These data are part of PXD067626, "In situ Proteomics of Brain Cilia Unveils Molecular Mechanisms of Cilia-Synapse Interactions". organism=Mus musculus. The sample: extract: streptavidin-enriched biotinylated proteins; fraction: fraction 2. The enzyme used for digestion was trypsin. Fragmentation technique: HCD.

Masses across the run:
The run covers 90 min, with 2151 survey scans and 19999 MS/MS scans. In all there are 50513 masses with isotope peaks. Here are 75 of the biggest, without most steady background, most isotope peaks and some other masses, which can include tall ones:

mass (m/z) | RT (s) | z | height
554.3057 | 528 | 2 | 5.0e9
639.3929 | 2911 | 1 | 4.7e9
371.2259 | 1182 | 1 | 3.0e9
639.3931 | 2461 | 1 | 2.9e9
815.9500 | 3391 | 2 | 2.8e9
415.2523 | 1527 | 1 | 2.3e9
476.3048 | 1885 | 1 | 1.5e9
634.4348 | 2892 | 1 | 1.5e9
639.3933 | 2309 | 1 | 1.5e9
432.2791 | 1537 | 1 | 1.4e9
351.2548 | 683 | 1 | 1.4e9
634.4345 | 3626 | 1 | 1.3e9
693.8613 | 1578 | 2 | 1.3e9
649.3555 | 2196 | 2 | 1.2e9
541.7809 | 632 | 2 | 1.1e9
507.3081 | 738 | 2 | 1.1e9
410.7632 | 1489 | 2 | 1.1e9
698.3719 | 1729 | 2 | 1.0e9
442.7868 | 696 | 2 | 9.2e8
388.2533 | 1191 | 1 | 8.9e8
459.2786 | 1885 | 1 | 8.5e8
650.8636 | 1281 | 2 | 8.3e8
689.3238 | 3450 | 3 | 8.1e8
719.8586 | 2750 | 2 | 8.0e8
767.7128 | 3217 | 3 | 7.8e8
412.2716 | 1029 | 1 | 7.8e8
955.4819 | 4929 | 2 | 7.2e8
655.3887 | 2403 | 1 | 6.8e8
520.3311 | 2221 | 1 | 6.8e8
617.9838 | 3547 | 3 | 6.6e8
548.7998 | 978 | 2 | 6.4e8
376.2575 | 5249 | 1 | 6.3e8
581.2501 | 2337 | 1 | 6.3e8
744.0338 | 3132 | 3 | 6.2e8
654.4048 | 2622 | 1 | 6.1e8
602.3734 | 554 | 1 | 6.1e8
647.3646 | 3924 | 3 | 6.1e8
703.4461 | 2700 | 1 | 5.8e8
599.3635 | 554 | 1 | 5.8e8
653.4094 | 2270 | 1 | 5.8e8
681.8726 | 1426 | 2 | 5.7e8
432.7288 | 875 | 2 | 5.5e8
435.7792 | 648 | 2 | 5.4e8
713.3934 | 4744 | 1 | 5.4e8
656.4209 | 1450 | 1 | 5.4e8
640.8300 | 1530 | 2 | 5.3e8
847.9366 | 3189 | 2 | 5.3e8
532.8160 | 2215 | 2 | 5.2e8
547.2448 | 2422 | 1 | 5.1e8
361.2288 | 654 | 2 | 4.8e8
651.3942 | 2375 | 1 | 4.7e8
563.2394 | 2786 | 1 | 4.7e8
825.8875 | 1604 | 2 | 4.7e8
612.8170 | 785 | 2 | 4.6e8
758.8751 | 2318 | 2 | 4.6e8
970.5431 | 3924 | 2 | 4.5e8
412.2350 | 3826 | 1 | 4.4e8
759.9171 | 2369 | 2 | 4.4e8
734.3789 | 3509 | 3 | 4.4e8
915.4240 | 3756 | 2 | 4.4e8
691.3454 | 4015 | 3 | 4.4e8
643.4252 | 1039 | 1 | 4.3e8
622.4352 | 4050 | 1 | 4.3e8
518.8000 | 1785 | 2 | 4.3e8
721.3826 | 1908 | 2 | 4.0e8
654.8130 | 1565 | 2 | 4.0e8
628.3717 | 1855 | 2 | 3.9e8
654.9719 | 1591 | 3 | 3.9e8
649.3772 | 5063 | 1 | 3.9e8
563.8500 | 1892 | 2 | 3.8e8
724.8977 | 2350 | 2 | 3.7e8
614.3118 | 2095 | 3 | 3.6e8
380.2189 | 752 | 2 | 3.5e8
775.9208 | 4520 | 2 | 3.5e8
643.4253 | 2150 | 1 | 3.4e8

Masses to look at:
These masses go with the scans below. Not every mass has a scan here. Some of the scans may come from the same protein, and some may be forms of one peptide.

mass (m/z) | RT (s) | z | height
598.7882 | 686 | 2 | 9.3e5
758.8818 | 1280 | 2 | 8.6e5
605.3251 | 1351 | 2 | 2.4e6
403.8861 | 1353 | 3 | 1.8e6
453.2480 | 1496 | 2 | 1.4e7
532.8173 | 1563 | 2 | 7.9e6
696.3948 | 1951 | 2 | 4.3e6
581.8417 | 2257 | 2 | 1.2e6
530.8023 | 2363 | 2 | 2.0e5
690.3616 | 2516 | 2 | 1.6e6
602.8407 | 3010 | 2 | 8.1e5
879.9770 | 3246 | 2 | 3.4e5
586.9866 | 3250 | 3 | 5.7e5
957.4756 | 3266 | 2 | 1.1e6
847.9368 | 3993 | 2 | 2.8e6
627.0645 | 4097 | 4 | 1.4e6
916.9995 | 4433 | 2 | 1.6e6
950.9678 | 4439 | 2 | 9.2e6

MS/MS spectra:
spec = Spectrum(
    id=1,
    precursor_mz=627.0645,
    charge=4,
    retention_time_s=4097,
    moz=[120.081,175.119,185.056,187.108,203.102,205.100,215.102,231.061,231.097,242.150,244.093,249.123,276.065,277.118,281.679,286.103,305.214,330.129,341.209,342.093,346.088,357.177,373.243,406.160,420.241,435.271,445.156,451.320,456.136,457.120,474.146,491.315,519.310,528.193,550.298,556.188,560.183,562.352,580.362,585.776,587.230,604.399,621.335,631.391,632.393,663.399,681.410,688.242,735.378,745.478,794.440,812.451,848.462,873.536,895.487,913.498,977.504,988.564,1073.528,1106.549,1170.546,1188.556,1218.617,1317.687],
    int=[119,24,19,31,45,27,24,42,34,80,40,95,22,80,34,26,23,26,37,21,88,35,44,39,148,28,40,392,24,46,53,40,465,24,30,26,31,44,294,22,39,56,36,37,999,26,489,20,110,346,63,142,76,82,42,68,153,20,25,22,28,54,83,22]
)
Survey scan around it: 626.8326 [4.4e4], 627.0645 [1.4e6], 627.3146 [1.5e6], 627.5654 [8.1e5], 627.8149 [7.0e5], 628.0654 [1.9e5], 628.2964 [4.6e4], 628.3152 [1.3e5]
Fragment ions: y1+ +K(+304.21) = 451.32 | y2+ +E = 580.36 | y3+ +T = 681.41 | y3++ = 341.21 | y4+ +M = 812.45 | y5+ +T = 913.50 | y6+ +C(+57.02) = 1073.53 | y7+ +D = 1188.56 | b1+ +(+304.21)-D = 420.24 | b2+ +V = 519.31 | b3+ +I = 632.39 | b4+ +L = 745.48 | b5+ +Q = 873.54 | b6+ +D = 988.56 | b8+ +DD = 1218.62 | b9+ +V = 1317.69 | y2-H2O+ = 562.35 | y2-H2O++ = 281.68 | y3-H2O+ = 663.40 | y4-H2O+ = 794.44 | y5-H2O+ = 895.49 | y7-H2O+ = 1170.55 | y7-H2O++ = 585.78 | a2+ = 491.32 | a3+ = 604.40 | internal DV-CO = 187.11 | internal TE-CO = 203.10 | internal DV = 215.10 | internal DD = 231.06 | internal TE = 231.10 | internal LQ = 242.15 | internal QD = 244.09 | internal DC(+57.02) = 276.07 | internal DDV = 330.13 | internal DDD = 346.09 | internal LQD = 357.18 | internal DDDV = 445.16 | internal QDDD = 474.15 | cleaved tag = 305.21
Match: (+304.21)-DVILQDDDVDC(+57.02)TMTEK(+304.21)
P(correct): 99%
Source protein: Protein kinase C epsilon type (Prkce, P16054)

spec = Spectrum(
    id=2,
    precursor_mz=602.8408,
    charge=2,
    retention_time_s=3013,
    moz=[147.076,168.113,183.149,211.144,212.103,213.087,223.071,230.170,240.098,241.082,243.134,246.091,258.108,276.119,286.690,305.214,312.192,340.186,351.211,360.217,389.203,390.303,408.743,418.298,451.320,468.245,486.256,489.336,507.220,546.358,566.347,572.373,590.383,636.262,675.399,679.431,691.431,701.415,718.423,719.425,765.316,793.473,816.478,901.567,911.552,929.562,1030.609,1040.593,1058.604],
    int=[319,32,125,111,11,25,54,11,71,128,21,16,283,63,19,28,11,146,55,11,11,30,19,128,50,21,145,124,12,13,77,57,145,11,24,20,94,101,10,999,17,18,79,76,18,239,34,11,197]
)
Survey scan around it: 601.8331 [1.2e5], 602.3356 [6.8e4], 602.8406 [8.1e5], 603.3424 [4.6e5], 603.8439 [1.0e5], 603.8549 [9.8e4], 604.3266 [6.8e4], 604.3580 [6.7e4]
Fragment ions: y1+ +Q = 147.08 | y2+ +E = 276.12 | y3+ +L = 389.20 | y4+ +P = 486.26 | b1+ +(+304.21)-L = 418.30 | b2+ +A = 489.34 | b3+ +T = 590.38 | b4+ +E = 719.43 | b5+ +P = 816.48 | b6+ +L = 929.56 | b7+ +E = 1058.60 | y2-H2O+ = 258.11 | y4-H2O+ = 468.25 | b3-H2O+ = 572.37 | b4-H2O+ = 701.42 | b6-H2O+ = 911.55 | b7-H2O+ = 1040.59 | a1+ = 390.30 | a4+ = 691.43 | a6+ = 901.57 | a7+ = 1030.61 | internal PL-CO = 183.15 | internal PL = 211.14 | internal LE = 243.13 | internal EPL = 340.19 | cleaved tag = 305.21
Match: (+304.21)-LATEPLEQ
P(correct): 99%
Source protein: Cysteine--tRNA ligase, cytoplasmic (Cars1, Q9ER72)

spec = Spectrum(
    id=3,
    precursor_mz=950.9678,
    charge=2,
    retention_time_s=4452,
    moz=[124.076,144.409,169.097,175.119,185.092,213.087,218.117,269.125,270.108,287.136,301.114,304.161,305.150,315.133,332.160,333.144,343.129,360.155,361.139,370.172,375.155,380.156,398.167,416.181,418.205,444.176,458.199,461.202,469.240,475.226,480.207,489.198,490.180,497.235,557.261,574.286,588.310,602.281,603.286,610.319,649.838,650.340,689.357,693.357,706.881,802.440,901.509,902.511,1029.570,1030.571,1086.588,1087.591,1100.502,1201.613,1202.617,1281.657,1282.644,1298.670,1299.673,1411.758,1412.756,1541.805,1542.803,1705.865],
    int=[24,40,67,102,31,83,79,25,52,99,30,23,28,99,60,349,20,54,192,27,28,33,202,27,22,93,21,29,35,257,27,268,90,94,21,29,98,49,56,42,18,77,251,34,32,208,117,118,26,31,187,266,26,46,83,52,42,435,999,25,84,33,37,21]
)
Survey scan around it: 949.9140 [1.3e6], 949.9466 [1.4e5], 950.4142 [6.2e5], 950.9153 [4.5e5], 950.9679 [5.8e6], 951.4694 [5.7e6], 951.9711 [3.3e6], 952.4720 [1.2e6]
Fragment ions: -
Match: unassigned

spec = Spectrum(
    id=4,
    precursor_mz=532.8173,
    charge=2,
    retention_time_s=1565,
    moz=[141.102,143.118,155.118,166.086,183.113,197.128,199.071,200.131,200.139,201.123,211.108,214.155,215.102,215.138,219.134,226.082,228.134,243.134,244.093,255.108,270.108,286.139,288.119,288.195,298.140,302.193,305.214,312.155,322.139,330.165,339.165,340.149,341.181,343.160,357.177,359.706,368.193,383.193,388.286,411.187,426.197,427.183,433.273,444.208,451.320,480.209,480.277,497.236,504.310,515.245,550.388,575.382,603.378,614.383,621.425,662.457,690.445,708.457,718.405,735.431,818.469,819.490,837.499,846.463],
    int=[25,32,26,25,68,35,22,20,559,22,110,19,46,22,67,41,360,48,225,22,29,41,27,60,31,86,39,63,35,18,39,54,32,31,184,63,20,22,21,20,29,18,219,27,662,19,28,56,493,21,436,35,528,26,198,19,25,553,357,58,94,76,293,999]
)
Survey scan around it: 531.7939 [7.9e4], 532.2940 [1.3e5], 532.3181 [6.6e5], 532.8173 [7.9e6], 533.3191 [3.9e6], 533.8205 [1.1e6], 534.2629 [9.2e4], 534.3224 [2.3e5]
Fragment ions: y1+ +K(+304.21) = 451.32 | y2+ +V = 550.39 | y3+ +A = 621.43 | y4+ +S = 708.46 | y5+ +E = 837.50 | b2+ +NL = 228.13 | b3+ +E = 357.18 | b4+ +S = 444.21 | b5+ +A = 515.25 | y4-H2O+ = 690.45 | y5-H2O+ = 819.49 | b2-NH3+ = 211.11 | b3-H2O+ = 339.17 | b3-NH3+ = 340.15 | b4-H2O+ = 426.20 | b4-NH3+ = 427.18 | b5-H2O+ = 497.24 | a2+ = 200.14 | internal LE-CO = 215.14 | internal LE = 243.13 | internal ESA-H2O = 270.11 | internal ESA = 288.12 | internal LES-H2O = 312.16 | internal LES = 330.17 | cleaved tag = 305.21
Match: NLESAVK(+304.21)
P(correct): 99%
Source protein: Nck-associated protein 1 (Nckap1, P28660)

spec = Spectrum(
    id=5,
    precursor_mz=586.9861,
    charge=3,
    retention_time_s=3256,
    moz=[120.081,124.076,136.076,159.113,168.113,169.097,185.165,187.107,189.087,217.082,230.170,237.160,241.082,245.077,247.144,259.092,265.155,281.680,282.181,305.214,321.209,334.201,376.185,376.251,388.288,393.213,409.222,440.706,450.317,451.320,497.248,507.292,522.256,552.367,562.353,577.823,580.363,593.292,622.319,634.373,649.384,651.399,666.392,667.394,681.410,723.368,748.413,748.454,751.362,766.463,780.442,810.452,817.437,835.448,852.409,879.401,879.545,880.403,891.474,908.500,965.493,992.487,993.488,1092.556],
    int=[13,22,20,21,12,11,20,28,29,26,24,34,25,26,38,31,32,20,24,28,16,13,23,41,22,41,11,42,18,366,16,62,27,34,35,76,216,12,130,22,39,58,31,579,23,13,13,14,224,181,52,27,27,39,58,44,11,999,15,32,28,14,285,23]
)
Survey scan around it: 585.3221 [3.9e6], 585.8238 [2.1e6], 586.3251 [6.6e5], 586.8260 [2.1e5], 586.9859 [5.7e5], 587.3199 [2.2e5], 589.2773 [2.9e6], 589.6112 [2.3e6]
Fragment ions: y1+ +K(+304.21) = 451.32 | y2+ +E = 580.36 | y3+ +S = 667.39 | y3++ = 334.20 | y4+ +V = 766.46 | y5+ +I = 879.55 | b1+ +(+304.21)-A = 376.25 | b2+ +M = 507.29 | b3+ +D = 622.32 | b4+ +E = 751.36 | b5+ +E = 880.40 | b6+ +I = 993.49 | b7+ +V = 1092.56 | y2-H2O+ = 562.35 | y2-H2O++ = 281.68 | y3-H2O+ = 649.38 | y4-H2O+ = 748.45 | a4+ = 723.37 | a5+ = 852.41 | a6+ = 965.49 | internal VS-CO = 159.11 | internal VS-H2O = 169.10 | internal VS = 187.11 | internal SE-CO = 189.09 | internal SE = 217.08 | internal EE-H2O = 241.08 | internal DE = 245.08 | internal EE = 259.09 | cleaved tag = 305.21
Match: (+304.21)-AMDEEIVSEK(+304.21)
P(correct): 99%
Source protein: Sodium/hydrogen exchanger 6 (Slc9a6, A1L3P4)

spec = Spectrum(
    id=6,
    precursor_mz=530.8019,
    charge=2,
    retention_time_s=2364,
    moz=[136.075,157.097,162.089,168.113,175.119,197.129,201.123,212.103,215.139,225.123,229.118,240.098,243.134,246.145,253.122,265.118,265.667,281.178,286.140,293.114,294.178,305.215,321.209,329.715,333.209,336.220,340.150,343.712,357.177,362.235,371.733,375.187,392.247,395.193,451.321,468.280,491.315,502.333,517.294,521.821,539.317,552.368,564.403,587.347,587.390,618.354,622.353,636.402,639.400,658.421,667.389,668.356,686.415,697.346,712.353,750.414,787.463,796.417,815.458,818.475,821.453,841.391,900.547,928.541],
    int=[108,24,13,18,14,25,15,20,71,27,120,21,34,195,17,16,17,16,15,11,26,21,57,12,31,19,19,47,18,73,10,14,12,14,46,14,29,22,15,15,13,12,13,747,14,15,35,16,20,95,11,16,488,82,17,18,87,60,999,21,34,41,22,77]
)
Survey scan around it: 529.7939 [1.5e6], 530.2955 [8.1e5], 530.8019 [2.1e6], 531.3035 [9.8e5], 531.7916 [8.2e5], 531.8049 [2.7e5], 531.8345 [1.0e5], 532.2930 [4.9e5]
Fragment ions: y2+ +LN = 246.15 | y3+ +E = 375.19 | b1+ +(+304.21)-G = 362.24 | b4+ +PAG = 587.35 | b5+ +V = 686.42 | b6+ +E = 815.46 | b7+ +L = 928.54 | y2-NH3+ = 229.12 | y3-H2O+ = 357.18 | a3+ = 502.33 | a5+ = 658.42 | a6+ = 787.46 | a7+ = 900.55 | internal GV = 157.10 | internal EL-CO = 215.14 | internal EL-H2O = 225.12 | internal EL = 243.13 | internal GVE = 286.14 | cleaved tag = 305.22
Match: (+304.21)-GPAGVELN
P(correct): 98%
Source protein: Solute carrier family 2, facilitated glucose transporter member 3 (Slc2a3, P32037)

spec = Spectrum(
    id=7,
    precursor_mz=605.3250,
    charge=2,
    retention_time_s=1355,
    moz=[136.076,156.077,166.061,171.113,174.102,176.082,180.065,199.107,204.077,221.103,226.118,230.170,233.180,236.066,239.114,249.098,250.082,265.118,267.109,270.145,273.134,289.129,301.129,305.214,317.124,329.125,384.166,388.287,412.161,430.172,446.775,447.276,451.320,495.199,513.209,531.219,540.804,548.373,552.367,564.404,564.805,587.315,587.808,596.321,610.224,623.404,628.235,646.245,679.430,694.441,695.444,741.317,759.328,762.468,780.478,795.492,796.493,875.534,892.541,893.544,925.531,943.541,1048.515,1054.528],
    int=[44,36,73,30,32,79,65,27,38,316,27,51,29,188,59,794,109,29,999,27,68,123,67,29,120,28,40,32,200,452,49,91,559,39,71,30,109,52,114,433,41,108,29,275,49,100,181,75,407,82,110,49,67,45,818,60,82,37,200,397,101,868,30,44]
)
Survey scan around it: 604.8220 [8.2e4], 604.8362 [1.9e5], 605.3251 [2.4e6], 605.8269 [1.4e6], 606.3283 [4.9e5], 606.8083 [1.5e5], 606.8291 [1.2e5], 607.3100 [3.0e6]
Fragment ions: y1+ +K(+304.21) = 451.32 | y2+ +L = 564.40 | y3+ +D = 679.43 | y4+ +T = 780.48 | y5+ +Y = 943.54 | y6++ +H = 540.80 | b2+ +EH = 267.11 | b3+ +Y = 430.17 | b4+ +T = 531.22 | b5+ +D = 646.25 | b6+ +L = 759.33 | y4-H2O+ = 762.47 | y5-H2O+ = 925.53 | b2-H2O+ = 249.10 | b3-H2O+ = 412.16 | b4-H2O+ = 513.21 | b5-H2O+ = 628.24 | b6-H2O+ = 741.32 | a2+ = 239.11 | precursor-H2O++ = 596.32 | internal YT = 265.12 | internal HY-CO = 273.13 | internal HY = 301.13 | Y immonium = 136.08 | cleaved tag = 305.21
Match: EHYTDLK(+304.21)
P(correct): 99%
Source protein: Nucleoside diphosphate kinase (Nme1nme2, E9PZF0)

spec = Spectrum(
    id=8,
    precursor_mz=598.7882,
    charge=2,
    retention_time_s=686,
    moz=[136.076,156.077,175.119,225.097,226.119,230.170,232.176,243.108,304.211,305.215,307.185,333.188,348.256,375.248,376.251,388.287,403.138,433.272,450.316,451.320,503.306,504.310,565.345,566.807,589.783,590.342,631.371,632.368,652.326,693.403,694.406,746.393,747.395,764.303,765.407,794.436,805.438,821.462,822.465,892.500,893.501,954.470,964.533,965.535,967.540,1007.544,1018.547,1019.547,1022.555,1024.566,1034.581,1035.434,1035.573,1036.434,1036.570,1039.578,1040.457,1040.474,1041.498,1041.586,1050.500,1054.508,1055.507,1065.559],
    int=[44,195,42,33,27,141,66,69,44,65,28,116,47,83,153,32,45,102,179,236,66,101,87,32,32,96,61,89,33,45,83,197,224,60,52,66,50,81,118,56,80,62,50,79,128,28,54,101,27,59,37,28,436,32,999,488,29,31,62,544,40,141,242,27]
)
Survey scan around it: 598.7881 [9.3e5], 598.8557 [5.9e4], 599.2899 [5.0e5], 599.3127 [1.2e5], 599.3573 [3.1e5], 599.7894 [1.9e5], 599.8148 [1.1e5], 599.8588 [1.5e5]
Fragment ions: y1+ +H = 156.08 | y2+ +S = 243.11 | y3+ +C(+57.02) = 403.14 | y6+ +PTY = 764.30 | b1+ +(+304.21)-Q = 433.27 | b3+ +PT = 631.37 | b4+ +Y = 794.44 | b5+ +C(+57.02) = 954.47 | b6+ +S = 1041.50 | y2-H2O+ = 225.10 | precursor-H2O++ = 589.78 | Y immonium = 136.08 | cleaved tag = 305.22
Match: (+304.21)-QPTYC(+57.02)SH
P(correct): 40%
Alternatives: anything else (confidence 60%)
Source protein: Protein kinase C epsilon type (Prkce, P16054) (or a close relative), if the peptide is right

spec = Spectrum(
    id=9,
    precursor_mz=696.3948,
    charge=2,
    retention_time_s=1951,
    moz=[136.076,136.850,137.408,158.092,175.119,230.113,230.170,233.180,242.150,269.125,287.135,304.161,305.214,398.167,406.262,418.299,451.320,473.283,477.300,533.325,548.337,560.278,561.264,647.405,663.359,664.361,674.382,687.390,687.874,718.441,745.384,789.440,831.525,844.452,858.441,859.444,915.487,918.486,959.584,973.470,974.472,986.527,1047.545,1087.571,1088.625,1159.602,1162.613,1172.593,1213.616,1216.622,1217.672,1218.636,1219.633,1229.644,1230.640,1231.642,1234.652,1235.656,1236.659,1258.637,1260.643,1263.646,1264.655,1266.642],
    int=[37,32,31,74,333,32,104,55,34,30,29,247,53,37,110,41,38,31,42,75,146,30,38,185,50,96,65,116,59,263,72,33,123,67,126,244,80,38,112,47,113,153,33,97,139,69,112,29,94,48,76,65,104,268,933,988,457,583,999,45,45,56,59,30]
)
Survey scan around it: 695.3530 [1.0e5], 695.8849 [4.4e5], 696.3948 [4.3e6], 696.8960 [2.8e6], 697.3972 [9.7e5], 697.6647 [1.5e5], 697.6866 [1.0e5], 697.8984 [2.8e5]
Fragment ions: y1+ +R = 175.12 | y2+ +E = 304.16 | y4+ +QE = 561.26 | y6+ +AL = 745.38 | y7+ +V = 844.45 | y8+ +A = 915.49 | y9+ +A = 986.53 | b1+ +(+304.21)-T = 406.26 | b2+ +A = 477.30 | b3+ +A = 548.34 | b4+ +V = 647.41 | b5+ +A = 718.44 | b6+ +L = 831.53 | b7+ +Q = 959.58 | b8+ +E = 1088.63 | b9+ +E = 1217.67 | y1-NH3+ = 158.09 | y2-NH3+ = 287.14 | precursor-H2O++ = 687.39 | precursor-NH3++ = 687.87 | internal AAV = 242.15 | cleaved tag = 305.21
Match: (+304.21)-TAAVALQEER
P(correct): 99%
Source protein: Isobutyryl-CoA dehydrogenase, mitochondrial (Acad8, Q9D7B6)

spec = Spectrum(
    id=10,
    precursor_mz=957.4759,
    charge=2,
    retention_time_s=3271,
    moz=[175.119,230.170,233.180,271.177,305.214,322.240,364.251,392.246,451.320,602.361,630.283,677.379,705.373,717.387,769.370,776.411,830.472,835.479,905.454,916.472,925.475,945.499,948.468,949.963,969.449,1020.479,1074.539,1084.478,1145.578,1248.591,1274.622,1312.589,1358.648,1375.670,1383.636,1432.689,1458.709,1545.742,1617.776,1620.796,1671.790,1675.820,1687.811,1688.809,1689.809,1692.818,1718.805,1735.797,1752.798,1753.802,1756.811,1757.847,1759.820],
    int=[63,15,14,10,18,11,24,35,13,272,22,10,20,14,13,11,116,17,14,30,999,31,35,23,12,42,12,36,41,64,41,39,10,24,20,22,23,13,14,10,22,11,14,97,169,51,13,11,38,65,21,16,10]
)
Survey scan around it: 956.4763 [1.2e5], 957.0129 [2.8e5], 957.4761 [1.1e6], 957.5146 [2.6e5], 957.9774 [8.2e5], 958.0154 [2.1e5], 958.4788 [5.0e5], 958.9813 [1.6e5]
Fragment ions: y1+ +R = 175.12 | y6+ = 602.36 | y7+ +D = 717.39 | y8+ +L = 830.47 | y9+ +D = 945.50 | y10+ +E = 1074.54 | y11+ +A = 1145.58 | y12+ +E = 1274.62 | y13+ +T = 1375.67 | b1+ +(+304.21)-S = 392.25 | b4+ +M(+15.99)TE = 769.37 | b6+ +AE = 969.45 | b7+ +D = 1084.48 | b9+ +LD = 1312.59 | y2-NH3+ = 271.18 | y13-NH3+ = 1358.65 | y14-CH4SO+ = 1458.71 | b4-CH4SO+ = 705.37 | b5-CH4SO+ = 776.41 | b6-CH4SO+ = 905.45 | b7-CH4SO+ = 1020.48 | b9-CH4SO+ = 1248.59 | a1+ = 364.25 | precursor-CH4SO++ = 925.48 | precursor-H2O++ = 948.47 | cleaved tag = 305.21
Match: (+304.21)-SM(+15.99)TEAEDLDGGSLLR
P(correct): 99%
Source protein: Exocyst complex component 1 (Exoc1, Q8R3S6)

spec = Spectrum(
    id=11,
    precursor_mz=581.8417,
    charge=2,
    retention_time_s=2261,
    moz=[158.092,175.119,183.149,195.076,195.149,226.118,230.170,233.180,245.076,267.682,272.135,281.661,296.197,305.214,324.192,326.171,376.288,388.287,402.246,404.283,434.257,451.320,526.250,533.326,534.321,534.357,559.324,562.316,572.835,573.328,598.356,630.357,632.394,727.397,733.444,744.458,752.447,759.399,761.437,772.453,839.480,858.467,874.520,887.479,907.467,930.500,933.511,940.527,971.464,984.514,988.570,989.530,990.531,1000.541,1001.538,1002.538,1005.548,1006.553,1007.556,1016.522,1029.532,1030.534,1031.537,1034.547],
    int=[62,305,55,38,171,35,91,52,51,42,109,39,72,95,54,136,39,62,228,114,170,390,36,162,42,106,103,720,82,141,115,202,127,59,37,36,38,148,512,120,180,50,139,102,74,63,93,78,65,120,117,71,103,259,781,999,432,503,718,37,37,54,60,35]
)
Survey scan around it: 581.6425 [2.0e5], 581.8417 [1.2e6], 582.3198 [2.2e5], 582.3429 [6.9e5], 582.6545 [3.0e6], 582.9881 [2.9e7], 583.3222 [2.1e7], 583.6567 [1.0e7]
Fragment ions: y1+ +R = 175.12 | y3+ +IN = 402.25 | y5+ +VE = 630.36 | y6+ +E = 759.40 | b1+ +(+304.21)-V = 404.28 | b2+ +E = 533.33 | b3+ +V = 632.39 | b4+ +E = 761.44 | b5+ +I = 874.52 | b6+ +N = 988.57 | y1-NH3+ = 158.09 | y2-NH3+ = 272.14 | a1+ = 376.29 | a4+ = 733.44 | precursor-H2O++ = 572.84 | precursor-NH3++ = 573.33 | cleaved tag = 305.21
Match: (+304.21)-VEVEINR
P(correct): 99%
Source protein: SEC23-interacting protein (Sec23ip, Q6NZC7)

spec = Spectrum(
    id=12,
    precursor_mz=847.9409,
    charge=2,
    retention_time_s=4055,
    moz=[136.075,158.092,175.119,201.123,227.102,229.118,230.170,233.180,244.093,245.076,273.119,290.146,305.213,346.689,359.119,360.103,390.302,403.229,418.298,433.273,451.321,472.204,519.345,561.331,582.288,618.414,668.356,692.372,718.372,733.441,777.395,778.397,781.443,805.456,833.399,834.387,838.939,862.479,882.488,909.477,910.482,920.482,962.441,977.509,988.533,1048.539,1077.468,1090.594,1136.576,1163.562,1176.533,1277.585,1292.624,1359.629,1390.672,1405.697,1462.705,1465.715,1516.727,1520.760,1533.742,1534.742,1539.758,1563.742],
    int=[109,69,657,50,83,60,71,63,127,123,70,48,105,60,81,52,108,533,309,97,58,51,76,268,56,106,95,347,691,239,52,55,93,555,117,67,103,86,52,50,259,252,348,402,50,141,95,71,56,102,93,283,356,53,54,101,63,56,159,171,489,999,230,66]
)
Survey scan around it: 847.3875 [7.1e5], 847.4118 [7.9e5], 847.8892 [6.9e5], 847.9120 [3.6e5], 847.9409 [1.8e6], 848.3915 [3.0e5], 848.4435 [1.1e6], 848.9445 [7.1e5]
Fragment ions: y1+ +R = 175.12 | y2+ +D = 290.15 | y3+ +I = 403.23 | y6+ +LSD = 718.37 | y7+ +D = 833.40 | y8+ +E = 962.44 | y9+ +D = 1077.47 | y10+ +V = 1176.53 | y11+ +T = 1277.59 | b1+ +(+304.21)-L = 418.30 | b2+ +T = 519.35 | b3+ +V = 618.41 | b4+ +D = 733.44 | b5+ +E = 862.48 | b6+ +D = 977.51 | b7+ +L = 1090.59 | b11+ = 1520.76 | y1-NH3+ = 158.09 | y2-NH3+ = 273.12 | a1+ = 390.30 | precursor-H2O++ = 838.94 | internal TV = 201.12 | internal DL = 229.12 | internal DE = 245.08 | internal DED = 360.10 | cleaved tag = 305.21
Match: (+304.21)-LTVDEDLSDIDR
P(correct): 99%
Source protein: Serine/threonine-protein phosphatase 4 regulatory subunit 4 (Ppp4r4, Q8C0Y0)

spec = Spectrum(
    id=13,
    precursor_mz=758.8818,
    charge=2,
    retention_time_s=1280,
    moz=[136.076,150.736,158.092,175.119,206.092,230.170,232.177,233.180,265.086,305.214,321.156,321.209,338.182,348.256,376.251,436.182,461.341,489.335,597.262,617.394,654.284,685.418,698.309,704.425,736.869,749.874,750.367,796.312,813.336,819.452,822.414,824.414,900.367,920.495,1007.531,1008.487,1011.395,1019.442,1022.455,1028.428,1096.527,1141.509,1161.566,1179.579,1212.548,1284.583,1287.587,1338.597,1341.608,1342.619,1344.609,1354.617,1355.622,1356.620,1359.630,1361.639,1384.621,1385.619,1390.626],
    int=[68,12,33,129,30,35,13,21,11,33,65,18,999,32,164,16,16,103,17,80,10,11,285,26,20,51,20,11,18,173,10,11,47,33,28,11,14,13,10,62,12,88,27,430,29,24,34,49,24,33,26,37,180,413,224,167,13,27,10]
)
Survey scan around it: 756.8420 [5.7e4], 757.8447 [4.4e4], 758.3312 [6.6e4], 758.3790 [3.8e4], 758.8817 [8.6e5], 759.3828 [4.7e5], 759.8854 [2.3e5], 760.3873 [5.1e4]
Fragment ions: y1+ +R = 175.12 | y2+ +Y = 338.18 | y5+ +SGD = 597.26 | y6+ +T = 698.31 | y7+ +D = 813.34 | y8+ +S = 900.37 | y9+ +Q = 1028.43 | y10+ +I = 1141.51 | b1+ +(+304.21)-A = 376.25 | b2+ +I = 489.34 | b3+ +Q = 617.39 | b4+ +S = 704.43 | b5+ +D = 819.45 | b6+ +T = 920.50 | b7+ +S = 1007.53 | b9+ +GD = 1179.58 | y1-NH3+ = 158.09 | y2-NH3+ = 321.16 | y3-NH3+ = 436.18 | y7-NH3+ = 796.31 | y9-NH3+ = 1011.40 | b9-H2O+ = 1161.57 | a1+ = 348.26 | a2+ = 461.34 | precursor-H2O++ = 749.87 | precursor-NH3++ = 750.37 | Y immonium = 136.08 | cleaved tag = 305.21
Match: (+304.21)-AIQSDTSGDYR
P(correct): 99%
Source protein: Annexin A3 (Anxa3, O35639)

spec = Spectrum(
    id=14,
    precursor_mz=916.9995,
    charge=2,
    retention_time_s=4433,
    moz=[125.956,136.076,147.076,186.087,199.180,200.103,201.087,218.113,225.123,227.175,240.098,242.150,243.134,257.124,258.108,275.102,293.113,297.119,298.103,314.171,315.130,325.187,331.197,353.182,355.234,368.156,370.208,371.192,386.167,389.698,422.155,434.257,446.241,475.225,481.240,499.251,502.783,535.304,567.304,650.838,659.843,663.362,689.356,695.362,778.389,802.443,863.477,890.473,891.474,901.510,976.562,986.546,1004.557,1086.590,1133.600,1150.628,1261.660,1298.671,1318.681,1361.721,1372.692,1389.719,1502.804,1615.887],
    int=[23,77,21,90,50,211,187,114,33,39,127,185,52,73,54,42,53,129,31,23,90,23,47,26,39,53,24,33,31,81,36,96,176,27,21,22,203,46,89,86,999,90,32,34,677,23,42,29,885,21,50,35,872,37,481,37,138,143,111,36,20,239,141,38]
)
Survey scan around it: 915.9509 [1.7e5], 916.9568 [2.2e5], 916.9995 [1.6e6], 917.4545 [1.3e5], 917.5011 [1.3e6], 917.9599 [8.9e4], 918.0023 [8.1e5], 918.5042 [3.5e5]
Fragment ions: y2+ +QA = 218.11 | y3+ +L = 331.20 | b1+ +(+304.21)-E = 434.26 | b2+ +T = 535.30 | b3+ +Q = 663.36 | b4+ +D = 778.39 | b5+ +L = 891.47 | b6+ +I = 1004.56 | b7+ +E = 1133.60 | b8+ +Q = 1261.66 | b9+ +G = 1318.68 | b10+ +A = 1389.72 | b11+ +L = 1502.80 | b12+ +L = 1615.89 | y2-H2O+ = 200.10 | y2-NH3+ = 201.09 | y3-NH3+ = 314.17 | b6-H2O+ = 986.55 | b10-NH3+ = 1372.69 | a5+ = 863.48 | a6+ = 976.56 | a10+ = 1361.72 | internal QG = 186.09 | internal LI-CO = 199.18 | internal IE-H2O = 225.12 | internal LI = 227.18 | internal EQ-H2O = 240.10 | internal LQ = 242.15 | internal IE = 243.13 | internal QGA = 257.12 | internal EQ = 258.11 | internal EQG-H2O = 297.12 | internal EQG = 315.13 | internal IEQ-H2O = 353.18 | internal LLQ = 355.23 | internal QGAL = 370.21 | internal IEQ = 371.19 | internal EQGA = 386.17
Match: (+304.21)-ETQDLIEQGALLQA
P(correct): 99%
Source protein: Exocyst complex component 3 (Exoc3, Q6KAR6)

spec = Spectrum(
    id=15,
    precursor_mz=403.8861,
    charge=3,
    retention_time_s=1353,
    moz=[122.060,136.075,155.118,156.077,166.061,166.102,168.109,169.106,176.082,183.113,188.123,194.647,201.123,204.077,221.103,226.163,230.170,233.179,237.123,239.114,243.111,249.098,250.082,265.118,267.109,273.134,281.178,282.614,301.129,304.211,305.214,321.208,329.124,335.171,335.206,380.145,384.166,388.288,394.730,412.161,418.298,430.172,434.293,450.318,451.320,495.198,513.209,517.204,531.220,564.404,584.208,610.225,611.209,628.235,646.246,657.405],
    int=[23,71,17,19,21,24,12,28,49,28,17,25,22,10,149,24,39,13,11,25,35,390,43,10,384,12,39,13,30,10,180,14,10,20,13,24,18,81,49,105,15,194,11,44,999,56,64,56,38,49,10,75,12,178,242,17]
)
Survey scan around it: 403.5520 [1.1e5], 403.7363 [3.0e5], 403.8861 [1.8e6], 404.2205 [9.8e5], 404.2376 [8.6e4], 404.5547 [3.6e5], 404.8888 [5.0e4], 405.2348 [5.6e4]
The same neutral mass as scan 7, at another charge and at about the same time. Shared peaks include that scan's b2+, b3+, b4+, b5+, y1+ and y2+.
Fragment ions: y1+ +K(+304.21) = 451.32 | y1++ = 226.16 | y2+ +L = 564.40 | b2+ +EH = 267.11 | b3+ +Y = 430.17 | b4+ +T = 531.22 | b5+ +D = 646.25 | y1-NH3+ = 434.29 | b2-H2O+ = 249.10 | b3-H2O+ = 412.16 | b4-H2O+ = 513.21 | b5-H2O+ = 628.24 | a2+ = 239.11 | internal YT-CO = 237.12 | internal YT = 265.12 | internal HY-CO = 273.13 | internal HY = 301.13 | internal YTD = 380.15 | internal HYTD = 517.20 | Y immonium = 136.08 | cleaved tag = 305.21
Match: EHYTDLK(+304.21)
P(correct): 98%
Source protein: Nucleoside diphosphate kinase (Nme1nme2, E9PZF0)

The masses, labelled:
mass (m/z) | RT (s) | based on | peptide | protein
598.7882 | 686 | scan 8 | (+304.21)-QPTYC(+57.02)SH (only a guess) | Prkce (or a close relative), if the peptide is right
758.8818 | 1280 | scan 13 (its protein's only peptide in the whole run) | (+304.21)-AIQSDTSGDYR | Anxa3 (rests on one peptide)
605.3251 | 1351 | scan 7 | EHYTDLK(+304.21) | Nme1nme2
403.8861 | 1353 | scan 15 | EHYTDLK(+304.21) | Nme1nme2
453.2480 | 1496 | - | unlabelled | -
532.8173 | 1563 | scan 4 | NLESAVK(+304.21) | Nckap1
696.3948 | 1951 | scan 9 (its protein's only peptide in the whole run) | (+304.21)-TAAVALQEER | Acad8 (rests on one peptide)
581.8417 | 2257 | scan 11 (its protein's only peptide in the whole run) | (+304.21)-VEVEINR | Sec23ip (rests on one peptide)
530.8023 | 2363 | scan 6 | (+304.21)-GPAGVELN | Slc2a3
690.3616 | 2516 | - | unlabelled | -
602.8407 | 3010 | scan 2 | (+304.21)-LATEPLEQ | Cars1
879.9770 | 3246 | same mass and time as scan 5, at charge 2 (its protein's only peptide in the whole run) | (+304.21)-AMDEEIVSEK(+304.21) | Slc9a6 (rests on one peptide)
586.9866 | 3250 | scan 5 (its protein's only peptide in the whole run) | (+304.21)-AMDEEIVSEK(+304.21) | Slc9a6 (rests on one peptide)
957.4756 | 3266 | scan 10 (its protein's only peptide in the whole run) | (+304.21)-SM(+15.99)TEAEDLDGGSLLR | Exoc1 (rests on one peptide)
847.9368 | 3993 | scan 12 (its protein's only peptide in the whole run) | (+304.21)-LTVDEDLSDIDR | Ppp4r4 (rests on one peptide)
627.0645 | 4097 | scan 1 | (+304.21)-DVILQDDDVDC(+57.02)TMTEK(+304.21) | Prkce
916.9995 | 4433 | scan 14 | (+304.21)-ETQDLIEQGALLQA | Exoc3
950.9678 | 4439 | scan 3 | unlabelled | -